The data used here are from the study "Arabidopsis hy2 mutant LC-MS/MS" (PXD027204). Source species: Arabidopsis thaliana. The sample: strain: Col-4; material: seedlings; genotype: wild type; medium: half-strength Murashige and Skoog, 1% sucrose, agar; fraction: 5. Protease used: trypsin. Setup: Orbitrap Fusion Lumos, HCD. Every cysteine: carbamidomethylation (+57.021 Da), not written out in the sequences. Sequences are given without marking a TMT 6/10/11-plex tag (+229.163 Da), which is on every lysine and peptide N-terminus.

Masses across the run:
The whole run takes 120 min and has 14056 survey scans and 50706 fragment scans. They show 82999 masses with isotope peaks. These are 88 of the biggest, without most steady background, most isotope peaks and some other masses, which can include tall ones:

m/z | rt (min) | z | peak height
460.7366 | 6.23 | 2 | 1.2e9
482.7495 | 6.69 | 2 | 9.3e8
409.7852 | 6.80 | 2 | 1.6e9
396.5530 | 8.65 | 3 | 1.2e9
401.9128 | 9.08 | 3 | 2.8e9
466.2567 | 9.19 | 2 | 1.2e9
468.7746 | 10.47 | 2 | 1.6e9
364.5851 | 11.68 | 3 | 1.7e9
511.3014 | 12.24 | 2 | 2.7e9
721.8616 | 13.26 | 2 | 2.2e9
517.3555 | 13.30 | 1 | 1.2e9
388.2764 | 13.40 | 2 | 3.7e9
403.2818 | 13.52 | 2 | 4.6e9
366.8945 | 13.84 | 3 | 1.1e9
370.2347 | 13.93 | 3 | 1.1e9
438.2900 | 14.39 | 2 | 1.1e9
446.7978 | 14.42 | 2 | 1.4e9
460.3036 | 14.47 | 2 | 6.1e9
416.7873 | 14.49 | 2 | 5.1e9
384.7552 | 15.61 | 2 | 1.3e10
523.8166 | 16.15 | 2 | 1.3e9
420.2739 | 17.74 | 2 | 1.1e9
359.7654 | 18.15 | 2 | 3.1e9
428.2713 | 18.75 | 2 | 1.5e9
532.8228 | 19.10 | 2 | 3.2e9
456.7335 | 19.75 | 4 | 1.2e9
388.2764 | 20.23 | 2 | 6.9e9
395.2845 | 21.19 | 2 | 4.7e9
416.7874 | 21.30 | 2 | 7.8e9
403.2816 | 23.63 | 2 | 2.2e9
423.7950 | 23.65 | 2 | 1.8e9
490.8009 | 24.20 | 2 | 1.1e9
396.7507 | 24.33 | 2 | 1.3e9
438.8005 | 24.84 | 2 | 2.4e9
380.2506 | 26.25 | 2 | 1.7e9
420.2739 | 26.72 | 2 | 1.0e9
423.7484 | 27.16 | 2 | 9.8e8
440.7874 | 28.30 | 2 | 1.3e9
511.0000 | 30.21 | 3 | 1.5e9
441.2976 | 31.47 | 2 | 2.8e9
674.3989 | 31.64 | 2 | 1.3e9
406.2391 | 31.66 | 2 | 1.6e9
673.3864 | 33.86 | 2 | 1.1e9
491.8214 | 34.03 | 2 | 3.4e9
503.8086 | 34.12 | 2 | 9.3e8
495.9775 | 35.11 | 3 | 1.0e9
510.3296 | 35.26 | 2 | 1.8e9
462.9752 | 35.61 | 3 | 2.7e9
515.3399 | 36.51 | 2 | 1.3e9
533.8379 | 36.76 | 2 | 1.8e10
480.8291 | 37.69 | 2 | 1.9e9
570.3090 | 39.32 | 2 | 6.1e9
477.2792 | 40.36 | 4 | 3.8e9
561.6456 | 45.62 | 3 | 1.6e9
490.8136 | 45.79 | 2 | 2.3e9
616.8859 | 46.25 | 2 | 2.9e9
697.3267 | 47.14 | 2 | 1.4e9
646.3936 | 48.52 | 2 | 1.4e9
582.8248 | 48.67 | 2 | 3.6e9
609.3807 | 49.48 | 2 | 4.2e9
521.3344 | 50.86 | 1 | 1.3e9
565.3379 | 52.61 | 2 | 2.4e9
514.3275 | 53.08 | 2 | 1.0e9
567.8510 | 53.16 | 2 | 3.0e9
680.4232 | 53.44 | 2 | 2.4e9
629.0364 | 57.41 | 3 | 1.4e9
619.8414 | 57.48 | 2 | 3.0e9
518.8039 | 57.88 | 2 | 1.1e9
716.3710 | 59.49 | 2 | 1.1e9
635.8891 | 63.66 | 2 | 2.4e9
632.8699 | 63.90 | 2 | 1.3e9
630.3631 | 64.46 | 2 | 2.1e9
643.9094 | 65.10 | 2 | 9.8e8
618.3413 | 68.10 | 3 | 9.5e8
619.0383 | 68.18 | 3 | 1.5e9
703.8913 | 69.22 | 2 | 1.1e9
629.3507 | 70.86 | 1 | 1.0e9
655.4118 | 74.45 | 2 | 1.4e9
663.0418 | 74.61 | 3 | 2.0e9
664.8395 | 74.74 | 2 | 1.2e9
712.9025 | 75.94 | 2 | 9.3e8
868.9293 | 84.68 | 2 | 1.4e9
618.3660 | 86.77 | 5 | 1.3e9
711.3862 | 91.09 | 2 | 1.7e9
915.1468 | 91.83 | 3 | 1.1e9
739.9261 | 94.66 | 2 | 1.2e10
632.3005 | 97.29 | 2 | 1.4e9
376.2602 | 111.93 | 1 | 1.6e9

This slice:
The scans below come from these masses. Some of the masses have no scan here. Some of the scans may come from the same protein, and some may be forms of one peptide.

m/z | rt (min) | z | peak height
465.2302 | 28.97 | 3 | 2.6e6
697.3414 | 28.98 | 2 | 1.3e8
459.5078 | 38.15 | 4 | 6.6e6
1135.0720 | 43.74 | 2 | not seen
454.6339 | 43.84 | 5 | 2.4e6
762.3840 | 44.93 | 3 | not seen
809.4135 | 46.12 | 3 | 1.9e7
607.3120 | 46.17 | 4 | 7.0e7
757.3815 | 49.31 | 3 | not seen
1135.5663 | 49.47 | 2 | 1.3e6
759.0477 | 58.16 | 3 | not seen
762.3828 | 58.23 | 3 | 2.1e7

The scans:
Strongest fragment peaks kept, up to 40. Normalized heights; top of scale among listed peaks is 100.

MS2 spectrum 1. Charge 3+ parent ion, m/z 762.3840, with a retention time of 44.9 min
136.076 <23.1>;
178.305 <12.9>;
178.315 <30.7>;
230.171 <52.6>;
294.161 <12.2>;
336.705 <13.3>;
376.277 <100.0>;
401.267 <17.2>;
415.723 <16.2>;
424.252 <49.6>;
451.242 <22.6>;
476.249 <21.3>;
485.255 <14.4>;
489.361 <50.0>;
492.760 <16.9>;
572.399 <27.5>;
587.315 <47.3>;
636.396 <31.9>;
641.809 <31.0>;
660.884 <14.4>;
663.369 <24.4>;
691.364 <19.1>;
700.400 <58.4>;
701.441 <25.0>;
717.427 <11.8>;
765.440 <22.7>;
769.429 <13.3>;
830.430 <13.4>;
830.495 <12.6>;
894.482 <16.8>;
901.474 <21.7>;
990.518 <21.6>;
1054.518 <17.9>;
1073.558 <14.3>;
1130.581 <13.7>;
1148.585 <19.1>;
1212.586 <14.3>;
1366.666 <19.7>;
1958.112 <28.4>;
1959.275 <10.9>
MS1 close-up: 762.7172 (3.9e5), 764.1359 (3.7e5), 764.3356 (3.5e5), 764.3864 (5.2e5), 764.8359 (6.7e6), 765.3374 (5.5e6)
Identified fragments: no assignments
Top hit: unidentified

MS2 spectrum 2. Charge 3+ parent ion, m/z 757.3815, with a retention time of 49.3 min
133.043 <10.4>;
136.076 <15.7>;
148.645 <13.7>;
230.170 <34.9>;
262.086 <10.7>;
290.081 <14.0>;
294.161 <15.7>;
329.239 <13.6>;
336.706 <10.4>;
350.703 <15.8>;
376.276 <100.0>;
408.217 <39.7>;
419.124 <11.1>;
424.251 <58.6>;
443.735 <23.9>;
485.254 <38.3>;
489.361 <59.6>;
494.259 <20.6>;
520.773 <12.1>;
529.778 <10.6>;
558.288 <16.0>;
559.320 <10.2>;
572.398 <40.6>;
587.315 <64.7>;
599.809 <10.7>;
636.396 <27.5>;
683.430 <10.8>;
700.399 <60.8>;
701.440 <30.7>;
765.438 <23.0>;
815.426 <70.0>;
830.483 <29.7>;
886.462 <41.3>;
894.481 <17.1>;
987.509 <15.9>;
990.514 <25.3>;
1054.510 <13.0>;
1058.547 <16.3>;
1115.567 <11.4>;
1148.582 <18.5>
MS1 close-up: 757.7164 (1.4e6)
Identified fragments: 376.276 y1+ | 489.361 y2+ | 636.396 y3+ | 765.438 y4+ | 894.481 y5+ | 1054.510 y6+ | 424.251 b2+ | 587.315 b3+ | 294.161 b3++ | 700.399 b4+ | 350.703 b4++ | 815.426 b5+ | 408.217 b5++ | 886.462 b6+ | 443.735 b6++ | 987.509 b7+ | 494.259 b7++ | 1058.547 b8+ | 529.778 b8++ | 1115.567 b9+ | 558.288 b9++ | 572.398 y3-CH4SO+ | 701.440 y4-CH4SO+ | 830.483 y5-CH4SO+ | 990.514 y6-CH4SO+ | 1148.582 y8-CH4SO+ | 485.254 b7-H2O++ | 520.773 b8-H2O++ | 599.809 b10-H2O++ | 559.320 a3+ | 262.086 internal-TC | 290.081 internal-CE | 419.124 internal-CEE | 133.043 imm C(cam) | 136.076 imm Y | 230.170 whole tag
Top hit: GHYLN[Deamidated]ATAGTCEEM[Oxidation]IK
ID confidence: 0.50
Other contenders: GHYLN[Deamidated]ATAGTCEEM[Oxidation]LK 0.50
The sequence fits with Ile and with Leu.

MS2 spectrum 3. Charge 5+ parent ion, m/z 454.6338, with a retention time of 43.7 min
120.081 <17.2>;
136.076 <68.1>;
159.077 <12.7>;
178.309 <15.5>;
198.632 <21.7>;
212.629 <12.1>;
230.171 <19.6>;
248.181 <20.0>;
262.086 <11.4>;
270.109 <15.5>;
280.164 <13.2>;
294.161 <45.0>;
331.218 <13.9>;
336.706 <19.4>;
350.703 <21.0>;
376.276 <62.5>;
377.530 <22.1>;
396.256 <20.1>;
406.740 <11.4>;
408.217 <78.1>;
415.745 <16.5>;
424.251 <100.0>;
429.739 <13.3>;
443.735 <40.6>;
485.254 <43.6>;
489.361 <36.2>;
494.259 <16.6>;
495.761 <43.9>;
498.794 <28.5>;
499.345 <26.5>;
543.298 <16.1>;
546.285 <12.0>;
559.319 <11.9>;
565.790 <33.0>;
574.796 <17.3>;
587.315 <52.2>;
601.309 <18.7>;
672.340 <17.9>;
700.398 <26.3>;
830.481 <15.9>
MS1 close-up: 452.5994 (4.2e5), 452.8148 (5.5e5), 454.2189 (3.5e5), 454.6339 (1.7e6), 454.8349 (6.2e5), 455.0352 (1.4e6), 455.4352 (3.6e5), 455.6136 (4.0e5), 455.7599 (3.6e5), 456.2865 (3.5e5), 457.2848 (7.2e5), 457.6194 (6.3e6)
Identified fragments: 376.276 y1+ | 489.361 y2+ | 424.251 b2+ | 212.629 b2++ | 587.315 b3+ | 294.161 b3++ | 700.398 b4+ | 350.703 b4++ | 830.481 y5-CH4SO+ | 485.254 b7-NH3++ | 396.256 a2+ | 559.319 a3+ | 159.077 internal-GT | 262.086 internal-TC | 136.076 imm Y | 230.171 whole tag
Top hit: GHYLNATAGTCEEM[Oxidation]IK
ID confidence: 0.45
Other contenders: GHYLNATAGTCEEM[Oxidation]LK 0.45
The sequence fits with Ile and with Leu.

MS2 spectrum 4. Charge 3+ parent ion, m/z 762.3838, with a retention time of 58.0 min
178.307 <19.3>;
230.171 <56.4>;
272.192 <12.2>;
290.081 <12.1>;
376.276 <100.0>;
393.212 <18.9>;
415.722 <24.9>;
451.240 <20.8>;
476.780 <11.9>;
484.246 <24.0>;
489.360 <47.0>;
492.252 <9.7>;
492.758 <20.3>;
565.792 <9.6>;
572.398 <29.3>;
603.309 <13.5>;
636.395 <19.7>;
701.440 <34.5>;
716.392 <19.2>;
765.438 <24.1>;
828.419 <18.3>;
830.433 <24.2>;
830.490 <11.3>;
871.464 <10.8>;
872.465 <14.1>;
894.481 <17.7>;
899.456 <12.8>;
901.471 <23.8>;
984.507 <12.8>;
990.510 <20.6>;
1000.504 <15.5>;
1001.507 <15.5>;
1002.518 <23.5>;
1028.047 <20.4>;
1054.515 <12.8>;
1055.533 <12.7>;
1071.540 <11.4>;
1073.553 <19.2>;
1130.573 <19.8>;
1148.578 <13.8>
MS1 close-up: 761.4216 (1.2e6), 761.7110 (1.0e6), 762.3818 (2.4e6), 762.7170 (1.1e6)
Identified fragments: 376.276 y1+ | 489.360 y2+ | 636.395 y3+ | 765.438 y4+ | 894.481 y5+ | 1054.515 y6+ | 603.309 b3+ | 716.392 b4+ | 830.433 b5+ | 415.722 b5++ | 901.471 b6+ | 451.240 b6++ | 1002.518 b7+ | 1073.553 b8+ | 1130.573 b9+ | 565.792 b9++ | 572.398 y3-CH4SO+ | 701.440 y4-CH4SO+ | 990.510 y6-CH4SO+ | 1148.578 y8-CH4SO+ | 984.507 b7-H2O+ | 492.758 b7-H2O++ | 290.081 internal-CE | 230.171 whole tag
Top hit: GH[Oxidation]YLNATAGTCEEM[Oxidation]IK
ID confidence: 0.35
Other contenders: GH[Oxidation]YLNATAGTCEEM[Oxidation]LK 0.35
The sequence fits with Ile and with Leu.

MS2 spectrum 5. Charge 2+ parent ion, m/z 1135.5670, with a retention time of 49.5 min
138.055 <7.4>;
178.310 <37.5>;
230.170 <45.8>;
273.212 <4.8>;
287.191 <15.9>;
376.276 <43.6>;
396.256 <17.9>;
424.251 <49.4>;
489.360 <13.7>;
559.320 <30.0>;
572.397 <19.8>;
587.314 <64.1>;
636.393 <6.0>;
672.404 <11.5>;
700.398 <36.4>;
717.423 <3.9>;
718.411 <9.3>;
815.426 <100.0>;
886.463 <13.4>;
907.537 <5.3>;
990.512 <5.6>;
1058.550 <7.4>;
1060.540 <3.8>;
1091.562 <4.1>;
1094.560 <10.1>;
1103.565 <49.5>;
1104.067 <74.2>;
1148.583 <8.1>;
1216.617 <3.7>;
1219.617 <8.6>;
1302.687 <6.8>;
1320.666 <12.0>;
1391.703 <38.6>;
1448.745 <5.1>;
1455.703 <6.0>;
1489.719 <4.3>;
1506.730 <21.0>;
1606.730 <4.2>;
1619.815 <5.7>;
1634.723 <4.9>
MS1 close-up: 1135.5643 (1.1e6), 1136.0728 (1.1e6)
Identified fragments: 376.276 y1+ | 489.360 y2+ | 636.393 y3+ | 1455.703 y11+ | 287.191 b1+ | 424.251 b2+ | 587.314 b3+ | 700.398 b4+ | 815.426 b5+ | 886.463 b6+ | 1058.550 b8+ | 1216.617 b10+ | 1634.723 b13+ | 572.397 y3-CH4SO+ | 990.512 y6-CH4SO+ | 1091.562 y7-CH4SO+ | 1148.583 y8-CH4SO+ | 1219.617 y9-CH4SO+ | 1320.666 y10-CH4SO+ | 1391.703 y11-CH4SO+ | 1506.730 y12-CH4SO+ | 1619.815 y13-CH4SO+ | 396.256 a2+ | 559.320 a3+ | 672.404 a4+ | 1606.730 a13+ | 1103.565 prec-CH4SO++ | 230.170 whole tag | 1104.067 prec-CH4SO++ isotope
Top hit: GHYLN[Deamidated]ATAGTCEEM[Oxidation]IK
ID confidence: 0.50
Other contenders: GHYLN[Deamidated]ATAGTCEEM[Oxidation]LK 0.50
The sequence fits with Ile and with Leu.

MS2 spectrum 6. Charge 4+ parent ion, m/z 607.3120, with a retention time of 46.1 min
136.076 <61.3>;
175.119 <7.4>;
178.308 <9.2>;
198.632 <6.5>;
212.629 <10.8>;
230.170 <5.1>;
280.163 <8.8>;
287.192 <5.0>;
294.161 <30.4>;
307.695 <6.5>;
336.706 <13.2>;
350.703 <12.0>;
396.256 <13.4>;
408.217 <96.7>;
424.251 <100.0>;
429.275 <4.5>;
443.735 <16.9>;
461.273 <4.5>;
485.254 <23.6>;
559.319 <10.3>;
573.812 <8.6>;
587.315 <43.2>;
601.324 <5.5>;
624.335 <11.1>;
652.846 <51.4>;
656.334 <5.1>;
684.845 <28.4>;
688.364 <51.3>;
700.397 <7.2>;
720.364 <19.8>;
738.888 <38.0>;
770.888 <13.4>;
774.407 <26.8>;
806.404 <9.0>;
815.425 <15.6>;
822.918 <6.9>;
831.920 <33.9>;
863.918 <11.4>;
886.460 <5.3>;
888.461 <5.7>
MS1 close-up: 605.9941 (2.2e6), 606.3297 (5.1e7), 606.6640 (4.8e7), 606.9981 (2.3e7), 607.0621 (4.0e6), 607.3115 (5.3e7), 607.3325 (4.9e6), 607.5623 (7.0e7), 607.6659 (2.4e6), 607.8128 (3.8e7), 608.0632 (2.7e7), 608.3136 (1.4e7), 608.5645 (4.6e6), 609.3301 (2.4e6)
Identified fragments: 175.119 y1+ | 461.273 y5++ | 656.334 y8++ | 684.845 y9++ | 720.364 y10++ | 770.888 y11++ | 806.404 y12++ | 863.918 y13++ | 287.192 b1+ | 424.251 b2+ | 212.629 b2++ | 587.315 b3+ | 294.161 b3++ | 700.397 b4+ | 350.703 b4++ | 815.425 b5+ | 408.217 b5++ | 886.460 b6+ | 443.735 b6++ | 429.275 y5-CH4SO++ | 624.335 y8-CH4SO++ | 652.846 y9-CH4SO++ | 688.364 y10-CH4SO++ | 738.888 y11-CH4SO++ | 774.407 y12-CH4SO++ | 831.920 y13-CH4SO++ | 485.254 b7-H2O++ | 396.256 a2+ | 559.319 a3+ | 136.076 imm Y | 230.170 whole tag
Top hit: GHYLN[Deamidated]ATAGTCEEM[Oxidation]IKR
ID confidence: 0.50
Other contenders: GHYLN[Deamidated]ATAGTCEEM[Oxidation]LKR 0.50
The sequence fits with Ile and with Leu.

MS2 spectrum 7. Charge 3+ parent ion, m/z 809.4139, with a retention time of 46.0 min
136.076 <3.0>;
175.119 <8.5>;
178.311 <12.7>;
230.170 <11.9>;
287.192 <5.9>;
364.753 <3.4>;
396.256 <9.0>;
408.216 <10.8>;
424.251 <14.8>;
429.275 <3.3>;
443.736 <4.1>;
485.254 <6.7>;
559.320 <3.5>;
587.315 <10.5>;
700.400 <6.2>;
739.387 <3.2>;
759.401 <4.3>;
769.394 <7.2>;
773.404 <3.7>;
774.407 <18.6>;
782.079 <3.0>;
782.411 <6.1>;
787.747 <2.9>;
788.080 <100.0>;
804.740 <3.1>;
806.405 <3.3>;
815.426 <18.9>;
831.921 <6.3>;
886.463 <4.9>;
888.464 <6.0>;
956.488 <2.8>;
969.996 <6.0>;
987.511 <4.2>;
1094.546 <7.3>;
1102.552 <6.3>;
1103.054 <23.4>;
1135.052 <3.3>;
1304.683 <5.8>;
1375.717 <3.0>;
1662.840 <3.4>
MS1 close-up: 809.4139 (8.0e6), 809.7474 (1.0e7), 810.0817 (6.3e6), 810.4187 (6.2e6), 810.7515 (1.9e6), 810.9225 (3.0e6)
Identified fragments: 175.119 y1+ | 806.405 y12++ | 287.192 b1+ | 424.251 b2+ | 587.315 b3+ | 700.400 b4+ | 815.426 b5+ | 408.216 b5++ | 886.463 b6+ | 443.736 b6++ | 987.511 b7+ | 1304.683 y9-CH4SO+ | 1375.717 y10-CH4SO+ | 774.407 y12-CH4SO++ | 1662.840 y13-CH4SO+ | 485.254 b7-H2O++ | 396.256 a2+ | 559.320 a3+ | 788.080 prec-CH4SO+++ | 136.076 imm Y | 230.170 whole tag
Top hit: GHYLN[Deamidated]ATAGTCEEM[Oxidation]IKR
ID confidence: 0.50
Other contenders: GHYLN[Deamidated]ATAGTCEEM[Oxidation]LKR 0.50
The sequence fits with Ile and with Leu.

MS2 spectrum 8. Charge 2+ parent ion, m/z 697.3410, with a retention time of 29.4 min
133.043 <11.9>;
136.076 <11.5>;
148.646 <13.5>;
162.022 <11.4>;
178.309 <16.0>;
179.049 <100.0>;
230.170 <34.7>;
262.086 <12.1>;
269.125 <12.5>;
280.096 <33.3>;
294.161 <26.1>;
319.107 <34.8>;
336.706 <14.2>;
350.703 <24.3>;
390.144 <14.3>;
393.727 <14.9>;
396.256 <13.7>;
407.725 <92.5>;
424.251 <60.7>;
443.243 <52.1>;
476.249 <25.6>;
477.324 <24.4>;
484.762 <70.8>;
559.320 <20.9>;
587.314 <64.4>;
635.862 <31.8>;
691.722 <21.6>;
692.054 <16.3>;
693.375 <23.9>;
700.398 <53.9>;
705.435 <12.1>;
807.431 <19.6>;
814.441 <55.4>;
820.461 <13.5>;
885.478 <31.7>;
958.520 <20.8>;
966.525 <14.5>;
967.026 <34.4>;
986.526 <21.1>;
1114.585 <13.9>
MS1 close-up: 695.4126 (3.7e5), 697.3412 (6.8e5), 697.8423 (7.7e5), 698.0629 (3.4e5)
Identified fragments: 179.049 y1+ | 280.096 y2+ | 424.251 b2+ | 587.314 b3+ | 700.398 b4+ | 814.441 b5+ | 407.725 b5++ | 885.478 b6+ | 443.243 b6++ | 986.526 b7+ | 1114.585 b9+ | 262.086 y2-H2O+ | 319.107 y3-H2O+ | 390.144 y4-H2O+ | 484.762 b7-H2O++ | 396.256 a2+ | 559.320 a3+ | 133.043 imm C(cam) | 136.076 imm Y | 230.170 whole tag
Top hit: GHYLNATAGTC
ID confidence: 0.99

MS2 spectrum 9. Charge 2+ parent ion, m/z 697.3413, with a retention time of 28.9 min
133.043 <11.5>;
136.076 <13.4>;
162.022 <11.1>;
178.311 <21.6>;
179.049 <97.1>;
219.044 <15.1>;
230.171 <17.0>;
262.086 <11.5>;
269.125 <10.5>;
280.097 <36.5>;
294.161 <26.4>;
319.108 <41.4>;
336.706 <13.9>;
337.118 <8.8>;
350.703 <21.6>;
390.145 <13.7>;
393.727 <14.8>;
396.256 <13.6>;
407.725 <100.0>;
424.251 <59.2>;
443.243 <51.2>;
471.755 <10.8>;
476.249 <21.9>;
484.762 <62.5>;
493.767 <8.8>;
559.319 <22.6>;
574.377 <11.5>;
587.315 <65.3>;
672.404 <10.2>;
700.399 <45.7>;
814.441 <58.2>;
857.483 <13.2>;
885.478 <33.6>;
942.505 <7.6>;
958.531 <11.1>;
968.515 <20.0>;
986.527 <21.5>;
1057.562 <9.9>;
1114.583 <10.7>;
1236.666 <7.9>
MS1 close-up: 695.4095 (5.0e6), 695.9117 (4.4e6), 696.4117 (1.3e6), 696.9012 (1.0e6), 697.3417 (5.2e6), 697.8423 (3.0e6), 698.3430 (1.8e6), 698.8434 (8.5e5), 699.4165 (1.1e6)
The same precursor as scan 8. Shared peaks include scan 8's b5+, b5++, b6+, b6++, b7+, b9+, y1+ and y2+.
Identified fragments: 179.049 y1+ | 280.097 y2+ | 337.118 y3+ | 424.251 b2+ | 587.315 b3+ | 700.399 b4+ | 814.441 b5+ | 407.725 b5++ | 885.478 b6+ | 443.243 b6++ | 986.527 b7+ | 493.767 b7++ | 1057.562 b8+ | 1114.583 b9+ | 262.086 y2-H2O+ | 319.108 y3-H2O+ | 390.145 y4-H2O+ | 968.515 b7-H2O+ | 484.762 b7-H2O++ | 396.256 a2+ | 559.319 a3+ | 672.404 a4+ | 857.483 a6+ | 958.531 a7+ | 133.043 imm C(cam) | 136.076 imm Y | 230.171 whole tag
Top hit: GHYLNATAGTC
ID confidence: 0.99

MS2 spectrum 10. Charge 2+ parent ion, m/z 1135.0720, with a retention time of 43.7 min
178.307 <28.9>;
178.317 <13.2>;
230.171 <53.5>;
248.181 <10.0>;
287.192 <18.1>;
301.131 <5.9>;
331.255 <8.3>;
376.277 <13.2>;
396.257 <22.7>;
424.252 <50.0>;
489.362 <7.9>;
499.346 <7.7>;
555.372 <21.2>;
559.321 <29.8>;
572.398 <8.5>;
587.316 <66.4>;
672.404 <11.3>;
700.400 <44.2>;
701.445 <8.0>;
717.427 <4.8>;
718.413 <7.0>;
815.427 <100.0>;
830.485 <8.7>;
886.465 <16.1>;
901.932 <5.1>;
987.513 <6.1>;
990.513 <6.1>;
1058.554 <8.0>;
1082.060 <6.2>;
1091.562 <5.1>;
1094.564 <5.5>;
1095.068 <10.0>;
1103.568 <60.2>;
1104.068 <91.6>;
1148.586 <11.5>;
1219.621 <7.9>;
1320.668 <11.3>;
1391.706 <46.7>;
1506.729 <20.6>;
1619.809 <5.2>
Identified fragments: 376.277 y1+ | 489.362 y2+ | 287.192 b1+ | 424.252 b2+ | 587.316 b3+ | 700.400 b4+ | 572.398 y3-CH4SO+ | 701.445 y4-CH4SO+ | 830.485 y5-CH4SO+ | 990.513 y6-CH4SO+ | 1091.562 y7-CH4SO+ | 1148.586 y8-CH4SO+ | 1219.621 y9-CH4SO+ | 1320.668 y10-CH4SO+ | 1391.706 y11-CH4SO+ | 396.257 a2+ | 559.321 a3+ | 672.404 a4+ | 230.171 whole tag
Top hit: GHYLNATAGTCEEM[Oxidation]IK
ID confidence: 0.45
Other contenders: GHYLNATAGTCEEM[Oxidation]LK 0.45
The sequence fits with Ile and with Leu.

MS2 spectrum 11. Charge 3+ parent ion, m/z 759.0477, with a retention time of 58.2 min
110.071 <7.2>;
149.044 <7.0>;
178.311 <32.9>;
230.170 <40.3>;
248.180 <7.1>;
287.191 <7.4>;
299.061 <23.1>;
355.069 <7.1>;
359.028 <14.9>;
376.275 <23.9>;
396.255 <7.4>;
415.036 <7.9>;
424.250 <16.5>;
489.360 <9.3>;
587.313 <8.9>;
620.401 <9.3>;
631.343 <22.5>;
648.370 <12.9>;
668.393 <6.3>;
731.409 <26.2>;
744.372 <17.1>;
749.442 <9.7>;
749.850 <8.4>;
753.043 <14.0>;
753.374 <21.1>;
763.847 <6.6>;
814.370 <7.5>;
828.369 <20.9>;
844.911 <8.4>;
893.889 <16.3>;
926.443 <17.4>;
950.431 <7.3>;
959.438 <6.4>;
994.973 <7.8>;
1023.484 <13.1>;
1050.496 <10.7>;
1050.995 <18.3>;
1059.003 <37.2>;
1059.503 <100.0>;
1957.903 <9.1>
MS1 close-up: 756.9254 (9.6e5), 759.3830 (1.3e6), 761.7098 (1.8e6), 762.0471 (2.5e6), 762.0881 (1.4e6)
Identified fragments: 376.275 y1+ | 489.360 y2+ | 620.401 y3+ | 749.442 y4+ | 844.911 y13++ | 926.443 y14++ | 994.973 y15++ | 287.191 b1+ | 424.250 b2+ | 587.313 b3+ | 763.847 b12++ | 828.369 b13++ | 893.889 b14++ | 950.431 b15++ | 396.255 a2+ | 753.043 prec-H2O+++ | 753.374 prec-NH3+++ | 110.071 imm H | 230.170 whole tag
Top hit: GHYLNATAGTCEEMIK with a sodium ion in place of a proton (+21.982 Da); the site is not settled
ID confidence: 0.20
Other contenders: GHYLNATAGTCEEMLK, carrying a sodium ion in place of a proton (+21.982 Da) at an undetermined site 0.20
The sequence fits with Ile and with Leu.

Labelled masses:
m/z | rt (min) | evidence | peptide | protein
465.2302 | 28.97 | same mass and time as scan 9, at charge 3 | GHYLNATAGTC | rbcL (or a close relative)
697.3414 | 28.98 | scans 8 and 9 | GHYLNATAGTC | rbcL (or a close relative)
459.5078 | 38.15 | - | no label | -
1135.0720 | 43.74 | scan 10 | GHYLNATAGTCEEM[Oxidation]IK (I or L uncertain) | rbcL (or a close relative)
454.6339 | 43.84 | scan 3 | GHYLNATAGTCEEM[Oxidation]IK (I or L uncertain) | rbcL (or a close relative)
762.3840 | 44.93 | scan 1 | no label | -
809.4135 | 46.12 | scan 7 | GHYLN[Deamidated]ATAGTCEEM[Oxidation]IKR (I or L uncertain) | rbcL (or a close relative)
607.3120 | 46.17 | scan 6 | GHYLN[Deamidated]ATAGTCEEM[Oxidation]IKR (I or L uncertain) | rbcL (or a close relative)
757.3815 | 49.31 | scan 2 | GHYLN[Deamidated]ATAGTCEEM[Oxidation]IK (I or L uncertain) | rbcL (or a close relative)
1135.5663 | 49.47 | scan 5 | GHYLN[Deamidated]ATAGTCEEM[Oxidation]IK (I or L uncertain) | rbcL (or a close relative)
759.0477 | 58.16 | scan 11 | GHYLNATAGTCEEMIK with a sodium ion in place of a proton (+21.982 Da); the site is not settled (only a guess) | rbcL (or a close relative), if the peptide is right
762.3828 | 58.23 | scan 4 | GH[Oxidation]YLNATAGTCEEM[Oxidation]IK (only a guess) | rbcL (or a close relative), if the peptide is right

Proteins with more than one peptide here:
- Scans 2, 3, 5, 6, 7, 8, 9 and 10: 3 peptides of Ribulose bisphosphate carboxylase large chain (rbcL, O03042). These scans cover residues 237-253 of its 479 residues. Each could also come from a close relative. Scans 4 and 11 may belong here too.